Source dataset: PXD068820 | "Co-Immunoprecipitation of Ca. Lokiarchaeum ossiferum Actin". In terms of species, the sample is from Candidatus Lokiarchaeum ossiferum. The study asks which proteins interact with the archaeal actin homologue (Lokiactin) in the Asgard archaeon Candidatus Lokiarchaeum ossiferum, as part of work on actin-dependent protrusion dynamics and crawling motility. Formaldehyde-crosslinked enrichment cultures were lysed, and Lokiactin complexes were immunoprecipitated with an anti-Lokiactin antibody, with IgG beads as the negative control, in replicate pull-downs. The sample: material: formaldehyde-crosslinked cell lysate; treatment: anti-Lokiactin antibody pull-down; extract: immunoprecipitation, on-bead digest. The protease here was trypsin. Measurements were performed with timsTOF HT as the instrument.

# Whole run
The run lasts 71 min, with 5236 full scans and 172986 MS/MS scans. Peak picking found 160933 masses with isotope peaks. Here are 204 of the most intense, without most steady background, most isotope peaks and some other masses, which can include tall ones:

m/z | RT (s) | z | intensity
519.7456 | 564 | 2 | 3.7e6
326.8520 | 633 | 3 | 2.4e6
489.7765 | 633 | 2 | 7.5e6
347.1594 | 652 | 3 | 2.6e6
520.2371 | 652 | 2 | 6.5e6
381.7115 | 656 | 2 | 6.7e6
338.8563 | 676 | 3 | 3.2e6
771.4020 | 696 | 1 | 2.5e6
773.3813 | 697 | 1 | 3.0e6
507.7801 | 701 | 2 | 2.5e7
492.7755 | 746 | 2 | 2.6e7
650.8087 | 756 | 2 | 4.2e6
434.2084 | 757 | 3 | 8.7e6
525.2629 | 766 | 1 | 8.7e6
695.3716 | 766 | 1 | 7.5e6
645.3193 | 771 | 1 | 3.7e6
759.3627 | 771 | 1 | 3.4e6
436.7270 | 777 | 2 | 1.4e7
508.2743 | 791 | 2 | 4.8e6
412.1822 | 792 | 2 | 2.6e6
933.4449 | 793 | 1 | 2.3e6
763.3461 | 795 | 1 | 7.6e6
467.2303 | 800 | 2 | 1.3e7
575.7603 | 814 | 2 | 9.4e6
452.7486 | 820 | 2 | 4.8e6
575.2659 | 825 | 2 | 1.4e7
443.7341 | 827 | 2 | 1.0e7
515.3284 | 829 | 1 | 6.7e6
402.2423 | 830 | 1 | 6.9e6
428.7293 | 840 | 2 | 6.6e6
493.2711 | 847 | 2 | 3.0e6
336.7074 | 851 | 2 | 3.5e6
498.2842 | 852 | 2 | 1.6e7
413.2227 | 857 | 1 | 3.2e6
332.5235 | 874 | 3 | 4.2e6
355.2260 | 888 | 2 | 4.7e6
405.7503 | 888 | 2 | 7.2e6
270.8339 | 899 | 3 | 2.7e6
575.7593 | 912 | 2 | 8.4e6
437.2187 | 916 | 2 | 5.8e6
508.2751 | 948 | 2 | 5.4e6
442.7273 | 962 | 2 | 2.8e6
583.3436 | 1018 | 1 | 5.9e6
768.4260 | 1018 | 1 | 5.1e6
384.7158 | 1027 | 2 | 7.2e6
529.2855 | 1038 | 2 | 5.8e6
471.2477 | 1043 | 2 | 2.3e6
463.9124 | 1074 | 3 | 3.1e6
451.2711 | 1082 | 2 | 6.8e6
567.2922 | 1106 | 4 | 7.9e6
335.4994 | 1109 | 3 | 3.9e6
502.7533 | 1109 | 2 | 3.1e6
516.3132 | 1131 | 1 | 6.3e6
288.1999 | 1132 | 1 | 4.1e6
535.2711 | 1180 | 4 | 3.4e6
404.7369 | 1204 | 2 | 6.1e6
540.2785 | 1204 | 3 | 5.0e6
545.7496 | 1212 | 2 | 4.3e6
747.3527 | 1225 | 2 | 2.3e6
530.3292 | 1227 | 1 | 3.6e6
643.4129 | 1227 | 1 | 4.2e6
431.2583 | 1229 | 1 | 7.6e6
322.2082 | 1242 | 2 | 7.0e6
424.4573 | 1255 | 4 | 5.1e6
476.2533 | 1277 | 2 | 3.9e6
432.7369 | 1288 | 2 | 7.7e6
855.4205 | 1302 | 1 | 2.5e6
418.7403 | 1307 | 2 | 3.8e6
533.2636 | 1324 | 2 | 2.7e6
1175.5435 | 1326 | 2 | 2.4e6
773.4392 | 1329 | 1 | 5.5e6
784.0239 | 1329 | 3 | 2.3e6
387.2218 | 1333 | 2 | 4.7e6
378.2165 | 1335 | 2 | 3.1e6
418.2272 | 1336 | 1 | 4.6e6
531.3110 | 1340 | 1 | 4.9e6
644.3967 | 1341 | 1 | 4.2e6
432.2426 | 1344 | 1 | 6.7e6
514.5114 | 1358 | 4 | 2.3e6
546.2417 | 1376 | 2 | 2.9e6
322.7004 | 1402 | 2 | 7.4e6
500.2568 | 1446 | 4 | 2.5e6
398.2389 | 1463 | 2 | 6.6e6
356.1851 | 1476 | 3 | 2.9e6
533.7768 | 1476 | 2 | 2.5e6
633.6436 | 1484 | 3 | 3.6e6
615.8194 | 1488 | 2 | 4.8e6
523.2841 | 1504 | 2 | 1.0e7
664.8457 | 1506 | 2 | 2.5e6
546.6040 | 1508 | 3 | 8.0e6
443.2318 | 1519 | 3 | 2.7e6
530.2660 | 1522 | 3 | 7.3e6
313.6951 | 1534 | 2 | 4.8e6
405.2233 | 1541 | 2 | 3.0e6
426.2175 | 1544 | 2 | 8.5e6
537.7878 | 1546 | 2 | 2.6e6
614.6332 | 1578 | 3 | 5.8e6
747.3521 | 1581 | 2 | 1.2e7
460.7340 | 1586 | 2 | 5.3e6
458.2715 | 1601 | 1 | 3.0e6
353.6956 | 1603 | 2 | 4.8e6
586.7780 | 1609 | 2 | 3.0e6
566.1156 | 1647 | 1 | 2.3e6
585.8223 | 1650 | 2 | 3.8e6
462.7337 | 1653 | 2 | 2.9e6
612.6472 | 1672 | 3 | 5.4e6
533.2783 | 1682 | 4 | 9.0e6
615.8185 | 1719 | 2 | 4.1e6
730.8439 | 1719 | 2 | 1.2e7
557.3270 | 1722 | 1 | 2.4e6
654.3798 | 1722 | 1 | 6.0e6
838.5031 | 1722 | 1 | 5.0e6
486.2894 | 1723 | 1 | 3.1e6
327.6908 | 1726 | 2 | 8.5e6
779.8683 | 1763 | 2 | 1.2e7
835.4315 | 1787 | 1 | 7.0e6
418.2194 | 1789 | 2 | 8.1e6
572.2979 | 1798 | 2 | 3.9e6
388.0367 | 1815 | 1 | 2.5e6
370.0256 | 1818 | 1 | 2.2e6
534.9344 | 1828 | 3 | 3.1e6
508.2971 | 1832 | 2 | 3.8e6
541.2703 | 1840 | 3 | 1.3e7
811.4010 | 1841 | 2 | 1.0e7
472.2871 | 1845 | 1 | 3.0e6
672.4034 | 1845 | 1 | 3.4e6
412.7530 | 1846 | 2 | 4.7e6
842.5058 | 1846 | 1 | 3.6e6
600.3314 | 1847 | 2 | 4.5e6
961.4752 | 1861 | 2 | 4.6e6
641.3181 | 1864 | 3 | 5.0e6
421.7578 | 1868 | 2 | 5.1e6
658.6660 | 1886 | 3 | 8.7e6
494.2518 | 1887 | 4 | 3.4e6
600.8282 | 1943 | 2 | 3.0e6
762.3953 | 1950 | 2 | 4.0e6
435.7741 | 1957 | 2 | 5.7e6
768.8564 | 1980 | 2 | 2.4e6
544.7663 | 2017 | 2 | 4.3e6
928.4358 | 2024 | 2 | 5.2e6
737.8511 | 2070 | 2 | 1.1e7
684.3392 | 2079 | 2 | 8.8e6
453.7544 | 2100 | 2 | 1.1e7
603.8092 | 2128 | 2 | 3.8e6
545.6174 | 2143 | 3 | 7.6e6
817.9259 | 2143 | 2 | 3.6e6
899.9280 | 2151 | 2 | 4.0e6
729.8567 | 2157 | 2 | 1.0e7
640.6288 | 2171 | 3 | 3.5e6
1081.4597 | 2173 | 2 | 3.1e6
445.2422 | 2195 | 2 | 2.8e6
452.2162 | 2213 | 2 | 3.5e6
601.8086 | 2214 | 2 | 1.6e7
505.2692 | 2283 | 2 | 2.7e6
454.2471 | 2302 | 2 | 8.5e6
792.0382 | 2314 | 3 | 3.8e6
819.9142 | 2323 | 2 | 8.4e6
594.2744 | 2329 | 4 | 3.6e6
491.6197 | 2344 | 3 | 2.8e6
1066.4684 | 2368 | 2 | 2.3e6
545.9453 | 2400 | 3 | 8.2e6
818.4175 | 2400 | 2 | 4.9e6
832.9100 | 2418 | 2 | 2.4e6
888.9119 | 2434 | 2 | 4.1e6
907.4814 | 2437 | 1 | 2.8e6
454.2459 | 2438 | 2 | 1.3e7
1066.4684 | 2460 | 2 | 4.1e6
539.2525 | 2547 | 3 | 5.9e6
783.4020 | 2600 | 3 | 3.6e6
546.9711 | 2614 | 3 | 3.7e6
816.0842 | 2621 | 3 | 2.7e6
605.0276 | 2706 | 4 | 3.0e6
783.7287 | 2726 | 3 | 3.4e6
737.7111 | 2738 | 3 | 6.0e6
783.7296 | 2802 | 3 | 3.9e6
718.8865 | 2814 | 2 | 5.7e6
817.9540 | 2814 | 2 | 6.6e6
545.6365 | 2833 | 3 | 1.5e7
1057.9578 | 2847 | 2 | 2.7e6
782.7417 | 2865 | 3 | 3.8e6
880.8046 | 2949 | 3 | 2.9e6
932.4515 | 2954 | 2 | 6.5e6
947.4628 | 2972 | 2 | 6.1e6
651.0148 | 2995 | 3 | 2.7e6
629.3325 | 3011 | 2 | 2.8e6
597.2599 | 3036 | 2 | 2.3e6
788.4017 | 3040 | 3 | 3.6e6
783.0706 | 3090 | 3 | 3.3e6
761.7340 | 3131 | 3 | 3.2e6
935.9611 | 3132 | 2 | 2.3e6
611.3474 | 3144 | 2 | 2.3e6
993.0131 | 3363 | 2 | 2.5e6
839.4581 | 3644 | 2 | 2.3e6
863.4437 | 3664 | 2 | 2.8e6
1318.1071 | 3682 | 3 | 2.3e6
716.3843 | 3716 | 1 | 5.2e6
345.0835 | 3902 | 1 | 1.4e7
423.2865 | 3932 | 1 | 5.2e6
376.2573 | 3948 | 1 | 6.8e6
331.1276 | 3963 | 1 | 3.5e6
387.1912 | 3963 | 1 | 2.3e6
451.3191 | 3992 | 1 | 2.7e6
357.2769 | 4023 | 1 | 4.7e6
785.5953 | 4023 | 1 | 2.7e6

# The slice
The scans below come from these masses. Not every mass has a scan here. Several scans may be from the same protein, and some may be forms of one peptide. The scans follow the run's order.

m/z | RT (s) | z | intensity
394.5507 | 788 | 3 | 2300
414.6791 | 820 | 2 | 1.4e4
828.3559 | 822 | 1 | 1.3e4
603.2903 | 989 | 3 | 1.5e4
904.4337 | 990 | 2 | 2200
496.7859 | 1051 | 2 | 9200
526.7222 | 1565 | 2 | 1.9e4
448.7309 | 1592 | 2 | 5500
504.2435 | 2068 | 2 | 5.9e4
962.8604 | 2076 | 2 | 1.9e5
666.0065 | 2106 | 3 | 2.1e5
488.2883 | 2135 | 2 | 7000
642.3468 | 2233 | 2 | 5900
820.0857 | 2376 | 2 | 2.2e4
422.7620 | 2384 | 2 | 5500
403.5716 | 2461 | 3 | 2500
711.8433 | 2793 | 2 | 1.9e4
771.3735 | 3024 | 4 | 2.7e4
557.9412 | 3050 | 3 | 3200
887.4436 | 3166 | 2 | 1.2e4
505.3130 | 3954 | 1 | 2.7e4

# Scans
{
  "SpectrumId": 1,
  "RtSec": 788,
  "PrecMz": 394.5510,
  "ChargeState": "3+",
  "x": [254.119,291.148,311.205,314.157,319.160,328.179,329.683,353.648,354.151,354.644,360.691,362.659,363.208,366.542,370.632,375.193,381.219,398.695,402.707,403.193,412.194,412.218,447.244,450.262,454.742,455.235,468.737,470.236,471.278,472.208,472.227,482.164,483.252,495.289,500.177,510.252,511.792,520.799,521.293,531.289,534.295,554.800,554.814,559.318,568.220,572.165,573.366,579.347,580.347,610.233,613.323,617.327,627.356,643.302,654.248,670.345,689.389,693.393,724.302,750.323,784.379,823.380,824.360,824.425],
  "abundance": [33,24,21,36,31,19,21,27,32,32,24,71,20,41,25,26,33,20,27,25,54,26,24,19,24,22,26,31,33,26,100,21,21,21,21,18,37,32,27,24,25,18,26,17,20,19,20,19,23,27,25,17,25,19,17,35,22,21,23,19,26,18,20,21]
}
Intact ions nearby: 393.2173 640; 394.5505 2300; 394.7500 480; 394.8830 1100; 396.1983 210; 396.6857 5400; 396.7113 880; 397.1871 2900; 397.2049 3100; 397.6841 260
Putative peptide: NRSNHDVIVK
Match probability: 0.95
Close rivals: n/a
From: Helicase ATP-binding domain-containing protein (NEF87_001046, A0ABY6HQD2)
Annotation:
* 354.151 = b6-NH3++
* 362.659 = b6++
* 403.193 = b7-H2O++
* 412.194 = b7++
* 447.244 = y8-H2O++
* 468.737 = b8++
* 472.227 = b4
* 534.295 = y9++
* 573.366 = y5
* 693.393 = y6-NH3
* 823.380 = b7

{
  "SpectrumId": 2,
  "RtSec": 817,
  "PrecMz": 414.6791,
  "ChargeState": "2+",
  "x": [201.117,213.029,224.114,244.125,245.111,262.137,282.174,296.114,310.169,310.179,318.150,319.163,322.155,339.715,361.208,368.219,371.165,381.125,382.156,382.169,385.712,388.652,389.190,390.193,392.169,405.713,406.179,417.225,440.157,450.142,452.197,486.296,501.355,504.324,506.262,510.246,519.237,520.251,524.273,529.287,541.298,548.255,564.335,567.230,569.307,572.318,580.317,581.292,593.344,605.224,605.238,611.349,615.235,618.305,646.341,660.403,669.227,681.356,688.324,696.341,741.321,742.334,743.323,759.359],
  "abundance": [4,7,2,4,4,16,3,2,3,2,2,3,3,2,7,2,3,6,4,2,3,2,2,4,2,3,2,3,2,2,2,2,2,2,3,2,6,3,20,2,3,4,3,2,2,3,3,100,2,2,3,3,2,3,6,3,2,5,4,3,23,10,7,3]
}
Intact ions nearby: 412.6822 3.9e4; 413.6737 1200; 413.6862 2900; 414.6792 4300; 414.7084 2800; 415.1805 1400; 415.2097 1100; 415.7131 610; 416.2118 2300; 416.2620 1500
Putative peptide: SC[Carbamidomethyl]GYVDK
Match probability: 0.98
Close rivals: n/a
From: Uncharacterized protein (NEF87_004536, A0ABY6HXJ6)
Annotation:
* 244.125 = y2-H2O
* 245.111 = y2-NH3
* 262.137 = y2
* 361.208 = y3
* 371.165 = y6++
* 381.125 = int(C[Carbamidomethyl]GY)
* 450.142 = b4-H2O
* 506.262 = y4-H2O
* 524.273 = y4
* 567.230 = b5
* 581.292 = y5
* 741.321 = y6

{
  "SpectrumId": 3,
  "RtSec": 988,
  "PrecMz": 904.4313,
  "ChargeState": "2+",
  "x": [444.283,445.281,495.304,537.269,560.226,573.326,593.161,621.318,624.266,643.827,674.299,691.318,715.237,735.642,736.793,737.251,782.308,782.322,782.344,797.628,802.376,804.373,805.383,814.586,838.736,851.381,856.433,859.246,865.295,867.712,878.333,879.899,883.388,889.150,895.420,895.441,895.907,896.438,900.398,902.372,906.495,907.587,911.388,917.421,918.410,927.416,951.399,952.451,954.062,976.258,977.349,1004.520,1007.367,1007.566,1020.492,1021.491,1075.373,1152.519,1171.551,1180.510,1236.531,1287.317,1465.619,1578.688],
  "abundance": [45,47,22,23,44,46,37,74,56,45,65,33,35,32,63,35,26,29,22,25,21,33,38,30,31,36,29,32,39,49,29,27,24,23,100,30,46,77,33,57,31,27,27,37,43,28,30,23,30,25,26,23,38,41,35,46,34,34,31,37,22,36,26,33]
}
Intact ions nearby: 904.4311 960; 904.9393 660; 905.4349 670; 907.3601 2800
Putative peptide: TKTDTNQESTEETPVK
Match probability: 0.90
Close rivals: n/a
From: Gelsolin-like domain-containing protein (NEF87_000666, A0ABY6HLJ2)
Annotation:
* 444.283 = y4
* 573.326 = y5
* 895.420 = p-H2O++
* 895.907 = p-NH3++
* 900.398 = b8-H2O
* 918.410 = b8
* 1465.619 = b13
* 1578.688 = y14

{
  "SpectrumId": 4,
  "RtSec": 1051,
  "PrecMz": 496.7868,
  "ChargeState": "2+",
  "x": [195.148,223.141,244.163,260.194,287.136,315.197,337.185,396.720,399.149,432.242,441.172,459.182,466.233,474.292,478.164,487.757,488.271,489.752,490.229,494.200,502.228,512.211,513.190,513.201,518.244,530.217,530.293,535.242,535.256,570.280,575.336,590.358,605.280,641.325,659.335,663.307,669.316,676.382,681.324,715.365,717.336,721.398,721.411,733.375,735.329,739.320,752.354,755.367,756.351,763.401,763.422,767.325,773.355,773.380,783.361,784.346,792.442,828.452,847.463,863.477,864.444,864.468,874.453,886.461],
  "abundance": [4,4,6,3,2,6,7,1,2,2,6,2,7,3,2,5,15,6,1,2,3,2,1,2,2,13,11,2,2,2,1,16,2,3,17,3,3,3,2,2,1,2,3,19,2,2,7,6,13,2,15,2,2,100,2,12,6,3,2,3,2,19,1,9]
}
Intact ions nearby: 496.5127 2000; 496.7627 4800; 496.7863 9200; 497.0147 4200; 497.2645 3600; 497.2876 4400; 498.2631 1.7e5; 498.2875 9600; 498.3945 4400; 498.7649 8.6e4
Putative peptide: KTSTTVDLK
Match probability: 0.99
Close rivals: n/a
Annotation:
* 260.194 = y2
* 474.292 = y4
* 488.271 = p-NH3++
* 575.336 = y5
* 676.382 = y6
* 715.365 = b7-H2O
* 733.375 = b7
* 763.422 = y7
* 828.452 = b8-H2O
* 864.468 = y8

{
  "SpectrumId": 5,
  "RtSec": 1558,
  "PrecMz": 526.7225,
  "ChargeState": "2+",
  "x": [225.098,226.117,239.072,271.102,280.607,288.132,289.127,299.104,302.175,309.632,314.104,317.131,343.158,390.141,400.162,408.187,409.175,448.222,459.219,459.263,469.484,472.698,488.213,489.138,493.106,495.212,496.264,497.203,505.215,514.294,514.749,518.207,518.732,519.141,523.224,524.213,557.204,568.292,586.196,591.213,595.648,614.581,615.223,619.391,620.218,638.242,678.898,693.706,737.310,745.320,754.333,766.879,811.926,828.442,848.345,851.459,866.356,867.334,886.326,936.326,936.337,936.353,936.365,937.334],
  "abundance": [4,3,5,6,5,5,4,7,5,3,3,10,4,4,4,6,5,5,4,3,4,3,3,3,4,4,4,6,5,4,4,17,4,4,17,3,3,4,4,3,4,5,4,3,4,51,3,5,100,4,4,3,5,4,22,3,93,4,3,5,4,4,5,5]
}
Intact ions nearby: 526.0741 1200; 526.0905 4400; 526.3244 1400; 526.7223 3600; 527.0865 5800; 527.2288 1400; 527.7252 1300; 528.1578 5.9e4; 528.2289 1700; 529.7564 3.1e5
Putative peptide: WEVDDTC[Carbamidomethyl]K
Match probability: 0.99
Close rivals: n/a
From: Uncharacterized protein (NEF87_004536, A0ABY6HXJ6)
Annotation:
* 288.132 = a2
* 408.187 = y3
* 505.215 = y4-H2O
* 518.207 = p-NH3++
* 523.224 = y4
* 638.242 = y5
* 737.310 = y6
* 848.345 = y7-H2O
* 866.356 = y7

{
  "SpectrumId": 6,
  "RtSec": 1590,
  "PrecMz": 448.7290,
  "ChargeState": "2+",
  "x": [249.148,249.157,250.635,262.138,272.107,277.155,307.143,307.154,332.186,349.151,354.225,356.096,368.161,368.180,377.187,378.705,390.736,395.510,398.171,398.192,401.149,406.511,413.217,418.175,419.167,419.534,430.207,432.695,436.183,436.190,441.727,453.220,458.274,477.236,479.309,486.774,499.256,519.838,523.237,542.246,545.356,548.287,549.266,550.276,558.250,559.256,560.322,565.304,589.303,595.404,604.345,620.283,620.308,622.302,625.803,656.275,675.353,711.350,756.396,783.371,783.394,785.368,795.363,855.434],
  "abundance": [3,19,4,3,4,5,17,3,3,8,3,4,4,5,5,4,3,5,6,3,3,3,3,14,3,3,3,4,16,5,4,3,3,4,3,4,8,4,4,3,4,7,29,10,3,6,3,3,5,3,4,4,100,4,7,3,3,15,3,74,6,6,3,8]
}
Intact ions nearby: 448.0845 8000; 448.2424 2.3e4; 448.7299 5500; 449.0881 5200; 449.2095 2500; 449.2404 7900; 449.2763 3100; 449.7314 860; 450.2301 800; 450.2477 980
Putative peptide: IYAIEC[Carbamidomethyl]K
Match probability: 0.98
Close rivals: n/a
From: Helicase ATP-binding domain-containing protein (NEF87_001046, A0ABY6HQD2)
Annotation:
* 249.157 = a2
* 277.155 = b2
* 307.143 = y2
* 418.175 = y3-H2O
* 419.167 = y3-NH3
* 436.183 = y3
* 477.236 = int(YAIE)
* 549.266 = y4
* 620.308 = y5
* 783.371 = y6

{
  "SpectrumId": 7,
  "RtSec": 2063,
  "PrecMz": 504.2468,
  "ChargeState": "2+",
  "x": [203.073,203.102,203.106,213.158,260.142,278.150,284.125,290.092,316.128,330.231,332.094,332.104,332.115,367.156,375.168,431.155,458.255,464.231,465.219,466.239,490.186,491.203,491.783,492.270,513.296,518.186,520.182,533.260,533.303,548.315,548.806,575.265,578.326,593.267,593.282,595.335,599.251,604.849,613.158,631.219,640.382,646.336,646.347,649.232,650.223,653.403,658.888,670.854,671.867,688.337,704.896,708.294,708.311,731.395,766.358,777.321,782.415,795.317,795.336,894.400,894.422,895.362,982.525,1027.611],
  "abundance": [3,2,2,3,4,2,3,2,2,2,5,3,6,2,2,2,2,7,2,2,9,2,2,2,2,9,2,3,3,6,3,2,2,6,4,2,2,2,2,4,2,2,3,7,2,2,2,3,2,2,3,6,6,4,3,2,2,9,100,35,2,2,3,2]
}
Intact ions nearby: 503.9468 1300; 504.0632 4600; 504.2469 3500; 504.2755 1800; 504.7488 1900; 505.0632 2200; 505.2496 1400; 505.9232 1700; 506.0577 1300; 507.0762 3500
Putative peptide: IVSDEWMK
Match probability: 0.99
Close rivals: n/a
From: Uncharacterized protein (NEF87_004536, A0ABY6HXJ6)
Annotation:
* 213.158 = b2
* 260.142 = y2-H2O
* 278.150 = y2
* 316.128 = int(EW)
* 431.155 = int(DEW)
* 464.231 = y3
* 518.186 = int(SDEW)
* 575.265 = y4-H2O
* 593.282 = y4
* 708.294 = y5
* 777.321 = y6-H2O
* 795.336 = y6
* 894.400 = y7

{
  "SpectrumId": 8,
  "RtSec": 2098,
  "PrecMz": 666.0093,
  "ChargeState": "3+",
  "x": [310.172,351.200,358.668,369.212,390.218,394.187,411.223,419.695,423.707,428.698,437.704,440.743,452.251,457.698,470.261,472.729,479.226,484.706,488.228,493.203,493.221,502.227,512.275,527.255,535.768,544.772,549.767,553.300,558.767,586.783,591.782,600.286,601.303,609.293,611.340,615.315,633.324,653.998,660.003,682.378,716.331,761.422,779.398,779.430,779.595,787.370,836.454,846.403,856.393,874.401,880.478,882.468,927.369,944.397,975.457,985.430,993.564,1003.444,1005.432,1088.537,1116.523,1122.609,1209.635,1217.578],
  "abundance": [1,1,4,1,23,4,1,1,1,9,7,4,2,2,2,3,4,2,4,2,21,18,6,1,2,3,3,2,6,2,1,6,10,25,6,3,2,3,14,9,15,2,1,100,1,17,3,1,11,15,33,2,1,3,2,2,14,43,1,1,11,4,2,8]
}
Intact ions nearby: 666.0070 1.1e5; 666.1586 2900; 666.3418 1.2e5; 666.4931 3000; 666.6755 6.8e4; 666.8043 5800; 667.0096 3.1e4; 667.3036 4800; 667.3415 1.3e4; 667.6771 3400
Putative peptide: no confident match

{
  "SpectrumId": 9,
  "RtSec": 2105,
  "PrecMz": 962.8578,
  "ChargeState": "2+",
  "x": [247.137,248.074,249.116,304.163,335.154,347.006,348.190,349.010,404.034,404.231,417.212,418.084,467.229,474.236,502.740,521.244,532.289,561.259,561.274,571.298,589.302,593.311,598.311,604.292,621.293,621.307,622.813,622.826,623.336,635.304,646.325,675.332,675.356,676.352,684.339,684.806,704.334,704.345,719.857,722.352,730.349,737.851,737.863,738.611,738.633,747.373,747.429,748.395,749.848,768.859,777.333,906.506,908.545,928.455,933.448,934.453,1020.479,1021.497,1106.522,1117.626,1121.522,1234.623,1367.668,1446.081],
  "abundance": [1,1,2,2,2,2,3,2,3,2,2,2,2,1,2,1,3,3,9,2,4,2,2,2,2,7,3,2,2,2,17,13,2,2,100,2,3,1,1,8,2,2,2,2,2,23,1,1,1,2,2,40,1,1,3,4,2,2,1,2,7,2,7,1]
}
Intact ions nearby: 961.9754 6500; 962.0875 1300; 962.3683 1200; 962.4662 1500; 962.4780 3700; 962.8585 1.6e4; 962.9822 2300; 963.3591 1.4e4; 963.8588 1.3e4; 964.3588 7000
Putative peptide: no reliable match

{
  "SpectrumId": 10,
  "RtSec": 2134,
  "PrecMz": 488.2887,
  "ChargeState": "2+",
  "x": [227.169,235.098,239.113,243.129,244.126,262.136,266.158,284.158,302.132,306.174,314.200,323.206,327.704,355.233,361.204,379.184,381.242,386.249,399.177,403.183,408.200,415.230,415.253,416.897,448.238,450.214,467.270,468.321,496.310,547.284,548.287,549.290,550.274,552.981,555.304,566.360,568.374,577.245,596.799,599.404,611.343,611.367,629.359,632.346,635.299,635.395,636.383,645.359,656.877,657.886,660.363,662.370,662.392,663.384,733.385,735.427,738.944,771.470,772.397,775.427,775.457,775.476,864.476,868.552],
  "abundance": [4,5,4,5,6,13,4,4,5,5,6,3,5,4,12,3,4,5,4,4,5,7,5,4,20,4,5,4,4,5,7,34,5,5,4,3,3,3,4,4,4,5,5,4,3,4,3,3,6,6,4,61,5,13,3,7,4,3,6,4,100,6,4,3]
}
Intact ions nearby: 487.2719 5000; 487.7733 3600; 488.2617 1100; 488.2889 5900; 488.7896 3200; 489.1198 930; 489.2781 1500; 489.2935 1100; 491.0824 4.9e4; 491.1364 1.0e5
Putative peptide: SILITSVDK
Match probability: 0.99
Close rivals: n/a
From: Helicase ATP-binding domain-containing protein (NEF87_001046, A0ABY6HQD2)
Annotation:
* 244.126 = y2-H2O
* 262.136 = y2
* 302.132 = int(SVD)
* 361.204 = y3
* 403.183 = int(TSVD)
* 415.253 = int(LITS)
* 448.238 = y4
* 549.290 = y5
* 662.370 = y6
* 775.457 = y7

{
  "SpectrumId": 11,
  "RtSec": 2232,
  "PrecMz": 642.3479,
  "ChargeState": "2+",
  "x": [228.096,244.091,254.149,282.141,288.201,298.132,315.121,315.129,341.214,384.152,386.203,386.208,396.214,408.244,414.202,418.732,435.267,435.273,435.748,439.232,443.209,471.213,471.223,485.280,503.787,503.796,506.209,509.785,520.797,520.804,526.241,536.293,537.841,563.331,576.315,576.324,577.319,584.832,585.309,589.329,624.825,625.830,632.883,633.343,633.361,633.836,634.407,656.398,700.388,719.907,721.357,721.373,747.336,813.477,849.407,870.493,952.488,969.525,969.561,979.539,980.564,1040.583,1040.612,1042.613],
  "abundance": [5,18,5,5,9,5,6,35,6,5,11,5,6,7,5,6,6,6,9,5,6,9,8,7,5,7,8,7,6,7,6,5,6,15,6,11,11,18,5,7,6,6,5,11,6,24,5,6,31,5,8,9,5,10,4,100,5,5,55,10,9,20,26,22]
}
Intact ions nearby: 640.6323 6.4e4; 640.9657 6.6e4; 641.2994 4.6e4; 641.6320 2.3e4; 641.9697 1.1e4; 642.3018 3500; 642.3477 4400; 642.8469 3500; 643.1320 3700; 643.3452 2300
Putative peptide: DQAVGIHQFIR
Match probability: 0.99
Close rivals: n/a
From: Helicase ATP-binding domain-containing protein (NEF87_001046, A0ABY6HQD2)
Annotation:
* 244.091 = b2
* 288.201 = y2
* 315.129 = b3
* 386.203 = a4
* 414.202 = b4
* 435.273 = y3
* 435.748 = y7++
* 471.223 = b5
* 485.280 = y8++
* 520.804 = y9++
* 563.331 = y4
* 576.315 = y10-NH3++
* 584.832 = y10++
* 633.343 = p-H2O++
* 633.836 = p-NH3++
* 700.388 = y5
* 721.357 = b7
* 813.477 = y6
* 849.407 = b8
* 870.493 = y7
* 969.561 = y8
* 1040.612 = y9

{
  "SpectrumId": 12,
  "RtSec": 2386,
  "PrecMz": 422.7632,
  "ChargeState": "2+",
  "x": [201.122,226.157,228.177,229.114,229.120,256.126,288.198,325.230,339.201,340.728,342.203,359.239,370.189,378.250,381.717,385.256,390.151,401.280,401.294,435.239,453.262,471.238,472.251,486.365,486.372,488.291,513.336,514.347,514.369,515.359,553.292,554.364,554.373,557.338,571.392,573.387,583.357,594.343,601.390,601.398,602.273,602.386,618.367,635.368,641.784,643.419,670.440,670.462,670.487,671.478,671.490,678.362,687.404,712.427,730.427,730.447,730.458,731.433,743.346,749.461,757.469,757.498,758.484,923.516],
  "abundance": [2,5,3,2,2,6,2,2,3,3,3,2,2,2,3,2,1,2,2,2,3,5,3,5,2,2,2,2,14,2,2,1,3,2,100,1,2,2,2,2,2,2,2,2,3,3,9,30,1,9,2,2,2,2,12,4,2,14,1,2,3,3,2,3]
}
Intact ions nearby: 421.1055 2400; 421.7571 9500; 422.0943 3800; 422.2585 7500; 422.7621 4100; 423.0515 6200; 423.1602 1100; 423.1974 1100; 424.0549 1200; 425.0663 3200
Putative peptide: SSVGLLLR
Match probability: 0.99
Close rivals: n/a
From: Roadblock/LAMTOR2 domain-containing protein (NEF87_005052, A0ABY6HZ22)
Annotation:
* 256.126 = b3-H2O
* 288.198 = y2
* 401.280 = y3
* 514.369 = y4
* 554.364 = y5-NH3
* 557.338 = b6
* 571.392 = y5
* 670.462 = y6
* 757.498 = y7

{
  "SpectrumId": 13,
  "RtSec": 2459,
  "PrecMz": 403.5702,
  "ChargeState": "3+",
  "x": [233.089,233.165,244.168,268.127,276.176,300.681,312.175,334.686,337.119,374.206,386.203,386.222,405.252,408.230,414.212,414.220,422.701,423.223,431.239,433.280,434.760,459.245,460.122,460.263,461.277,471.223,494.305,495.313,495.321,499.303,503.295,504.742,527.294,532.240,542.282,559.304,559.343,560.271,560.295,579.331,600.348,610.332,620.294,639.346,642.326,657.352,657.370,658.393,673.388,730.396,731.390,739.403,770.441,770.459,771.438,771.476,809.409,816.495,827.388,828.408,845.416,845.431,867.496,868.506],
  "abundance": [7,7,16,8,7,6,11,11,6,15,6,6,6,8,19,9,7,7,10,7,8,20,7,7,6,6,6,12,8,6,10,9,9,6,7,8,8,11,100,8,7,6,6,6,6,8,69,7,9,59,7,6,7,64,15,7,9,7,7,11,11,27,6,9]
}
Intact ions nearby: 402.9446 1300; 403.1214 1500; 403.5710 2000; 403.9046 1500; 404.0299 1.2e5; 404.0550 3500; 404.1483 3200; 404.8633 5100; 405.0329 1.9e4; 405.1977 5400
Putative peptide: EVIPLYIHPK
Match probability: 0.95
Close rivals: n/a
From: Helicase ATP-binding domain-containing protein (NEF87_001046, A0ABY6HQD2)
Annotation:
* 244.168 = y2
* 494.305 = y4
* 657.370 = y5
* 770.459 = y6
* 867.496 = y7

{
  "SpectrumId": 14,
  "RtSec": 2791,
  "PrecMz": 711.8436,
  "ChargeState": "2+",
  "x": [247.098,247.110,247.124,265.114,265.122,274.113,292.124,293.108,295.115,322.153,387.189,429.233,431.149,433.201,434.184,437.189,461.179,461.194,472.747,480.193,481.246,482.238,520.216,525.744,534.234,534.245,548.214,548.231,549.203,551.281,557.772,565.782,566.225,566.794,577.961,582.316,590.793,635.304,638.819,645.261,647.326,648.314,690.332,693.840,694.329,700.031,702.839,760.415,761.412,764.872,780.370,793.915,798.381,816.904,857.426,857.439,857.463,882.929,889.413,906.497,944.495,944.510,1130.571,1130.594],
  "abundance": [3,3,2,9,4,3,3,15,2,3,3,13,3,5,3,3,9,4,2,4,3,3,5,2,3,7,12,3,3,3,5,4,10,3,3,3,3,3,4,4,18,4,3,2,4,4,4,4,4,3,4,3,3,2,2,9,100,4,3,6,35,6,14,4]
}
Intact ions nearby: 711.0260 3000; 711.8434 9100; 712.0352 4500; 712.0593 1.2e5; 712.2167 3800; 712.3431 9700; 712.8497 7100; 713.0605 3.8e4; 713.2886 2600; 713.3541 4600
Putative peptide: EYWSPILEEEK
Match probability: 0.99
Close rivals: n/a
From: Gelsolin-like domain-containing protein (NEF87_000666, A0ABY6HLJ2)
Annotation:
* 265.122 = a2
* 293.108 = b2
* 387.189 = y3-H2O
* 429.233 = y7++
* 461.179 = b3-H2O
* 472.747 = y8++
* 534.234 = int(YWSP)
* 534.245 = y4
* 548.214 = b4-H2O
* 565.782 = y9++
* 566.225 = b4
* 582.316 = int(PILEE)
* 638.819 = y10-NH3++
* 645.261 = b5-H2O
* 647.326 = y5
* 702.839 = p-H2O++
* 760.415 = y6
* 857.463 = y7
* 944.495 = y8
* 1130.571 = y9

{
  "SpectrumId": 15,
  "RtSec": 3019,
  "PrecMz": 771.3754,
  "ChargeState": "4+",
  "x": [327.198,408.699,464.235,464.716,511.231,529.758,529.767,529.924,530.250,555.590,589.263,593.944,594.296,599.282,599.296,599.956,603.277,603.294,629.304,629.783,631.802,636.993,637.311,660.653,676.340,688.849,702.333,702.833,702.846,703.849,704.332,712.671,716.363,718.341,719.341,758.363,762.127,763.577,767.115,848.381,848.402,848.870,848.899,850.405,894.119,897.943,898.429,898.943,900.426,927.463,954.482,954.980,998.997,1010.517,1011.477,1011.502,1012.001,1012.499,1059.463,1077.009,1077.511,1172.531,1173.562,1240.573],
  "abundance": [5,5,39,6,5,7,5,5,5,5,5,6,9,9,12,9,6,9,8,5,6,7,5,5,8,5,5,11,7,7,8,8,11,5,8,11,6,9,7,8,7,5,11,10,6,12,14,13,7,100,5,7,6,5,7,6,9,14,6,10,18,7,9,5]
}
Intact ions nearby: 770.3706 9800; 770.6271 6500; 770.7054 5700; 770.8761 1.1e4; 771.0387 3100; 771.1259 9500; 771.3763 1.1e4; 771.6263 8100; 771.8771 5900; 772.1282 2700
Putative peptide: unknown

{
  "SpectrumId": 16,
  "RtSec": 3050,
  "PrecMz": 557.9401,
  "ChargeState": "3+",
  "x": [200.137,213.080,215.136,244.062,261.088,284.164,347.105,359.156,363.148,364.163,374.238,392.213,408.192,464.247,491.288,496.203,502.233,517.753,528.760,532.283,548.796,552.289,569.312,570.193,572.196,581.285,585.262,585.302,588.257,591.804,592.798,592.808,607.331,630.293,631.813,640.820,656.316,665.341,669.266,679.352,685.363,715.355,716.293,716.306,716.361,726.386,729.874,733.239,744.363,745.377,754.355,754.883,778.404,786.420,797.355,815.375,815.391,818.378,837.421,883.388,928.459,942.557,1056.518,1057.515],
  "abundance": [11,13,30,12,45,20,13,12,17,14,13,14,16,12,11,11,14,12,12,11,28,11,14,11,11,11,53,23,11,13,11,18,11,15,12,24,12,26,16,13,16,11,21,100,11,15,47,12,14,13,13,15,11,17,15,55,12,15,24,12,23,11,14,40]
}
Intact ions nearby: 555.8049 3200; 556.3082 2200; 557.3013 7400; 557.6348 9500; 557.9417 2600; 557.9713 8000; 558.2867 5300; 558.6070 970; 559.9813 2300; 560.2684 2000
Putative peptide: EIMEIGAIVMDDAHK
Match probability: 0.99
Close rivals: n/a
From: Helicase ATP-binding domain-containing protein (NEF87_001046, A0ABY6HQD2)
Annotation:
* 215.136 = a2
* 408.192 = y7++
* 528.760 = y10++
* 585.262 = y5
* 585.302 = y11++
* 640.820 = y12-H2O++
* 715.355 = y13++
* 716.306 = y6
* 744.363 = b7
* 754.355 = b14-H2O++
* 797.355 = y7-H2O
* 815.375 = y7
* 928.459 = y8
* 1056.518 = y10

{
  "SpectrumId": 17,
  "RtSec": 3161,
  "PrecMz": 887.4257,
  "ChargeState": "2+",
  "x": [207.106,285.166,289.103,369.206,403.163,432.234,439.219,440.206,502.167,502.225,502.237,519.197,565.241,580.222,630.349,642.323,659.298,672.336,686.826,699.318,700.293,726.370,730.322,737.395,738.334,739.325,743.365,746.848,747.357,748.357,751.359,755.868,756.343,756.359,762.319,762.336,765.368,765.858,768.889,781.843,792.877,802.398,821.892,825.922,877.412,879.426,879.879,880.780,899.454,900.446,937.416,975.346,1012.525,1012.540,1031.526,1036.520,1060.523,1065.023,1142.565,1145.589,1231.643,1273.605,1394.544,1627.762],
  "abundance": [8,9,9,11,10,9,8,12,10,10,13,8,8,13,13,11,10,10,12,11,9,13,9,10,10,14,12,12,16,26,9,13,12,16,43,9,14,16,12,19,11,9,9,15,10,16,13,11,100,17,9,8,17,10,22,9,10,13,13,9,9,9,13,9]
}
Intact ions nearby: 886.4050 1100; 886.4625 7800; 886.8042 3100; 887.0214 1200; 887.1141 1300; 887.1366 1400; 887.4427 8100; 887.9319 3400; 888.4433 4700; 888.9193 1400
Putative peptide: MIQEMEIPYSLYEK
Match probability: 0.99
Close rivals: n/a
From: Tryptophan--tRNA ligase (NEF87_003012, A0ABY6HT80)
Annotation:
* 439.219 = y3
* 502.237 = b4
* 756.359 = y12-H2O++
* 762.319 = b6
* 765.368 = y12++
* 802.398 = y6
* 899.454 = y7
* 1012.540 = y8
* 1627.762 = b13

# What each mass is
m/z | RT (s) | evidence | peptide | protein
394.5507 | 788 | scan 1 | NRSNHDVIVK | Helicase ATP-binding domain-containing protein (A0ABY6HQD2)
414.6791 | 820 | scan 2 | SC[Carbamidomethyl]GYVDK | Uncharacterized protein (A0ABY6HXJ6)
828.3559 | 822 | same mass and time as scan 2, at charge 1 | SC[Carbamidomethyl]GYVDK | Uncharacterized protein (A0ABY6HXJ6)
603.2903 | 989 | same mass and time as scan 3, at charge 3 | TKTDTNQESTEETPVK | Gelsolin-like domain-containing protein (A0ABY6HLJ2)
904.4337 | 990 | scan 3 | TKTDTNQESTEETPVK | Gelsolin-like domain-containing protein (A0ABY6HLJ2)
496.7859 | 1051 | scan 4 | KTSTTVDLK | -
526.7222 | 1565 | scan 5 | WEVDDTC[Carbamidomethyl]K | Uncharacterized protein (A0ABY6HXJ6)
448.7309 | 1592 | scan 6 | IYAIEC[Carbamidomethyl]K | Helicase ATP-binding domain-containing protein (A0ABY6HQD2)
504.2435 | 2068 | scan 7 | IVSDEWMK | Uncharacterized protein (A0ABY6HXJ6)
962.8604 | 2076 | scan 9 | no label | -
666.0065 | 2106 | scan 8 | no label | -
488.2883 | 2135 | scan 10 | SILITSVDK | Helicase ATP-binding domain-containing protein (A0ABY6HQD2)
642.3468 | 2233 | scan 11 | DQAVGIHQFIR | Helicase ATP-binding domain-containing protein (A0ABY6HQD2)
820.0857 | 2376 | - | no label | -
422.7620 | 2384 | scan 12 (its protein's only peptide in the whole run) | SSVGLLLR | Roadblock/LAMTOR2 domain-containing protein (A0ABY6HZ22) (rests on one peptide)
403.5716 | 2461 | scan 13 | EVIPLYIHPK | Helicase ATP-binding domain-containing protein (A0ABY6HQD2)
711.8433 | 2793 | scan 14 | EYWSPILEEEK | Gelsolin-like domain-containing protein (A0ABY6HLJ2)
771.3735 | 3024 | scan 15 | no label | -
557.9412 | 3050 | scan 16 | EIMEIGAIVMDDAHK | Helicase ATP-binding domain-containing protein (A0ABY6HQD2)
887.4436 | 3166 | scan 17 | MIQEMEIPYSLYEK | Tryptophan--tRNA ligase (A0ABY6HT80)
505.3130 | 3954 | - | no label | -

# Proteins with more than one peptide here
- Scans 1, 6, 10, 11, 13 and 16: 6 peptides of Helicase ATP-binding domain-containing protein (NEF87_001046, A0ABY6HQD2). These scans cover residues 50-59, 127-135, 152-166, 656-666, 731-737 and 770-779 of its 849 residues.
- Scans 2, 5 and 7: 3 peptides of Uncharacterized protein (NEF87_004536, A0ABY6HXJ6). These scans cover residues 16-23 and 64-78 of its 89 residues.
- Scans 3 and 14: 2 peptides of Gelsolin-like domain-containing protein (NEF87_000666, A0ABY6HLJ2). These scans cover residues 148-158 and 306-321 of its 346 residues.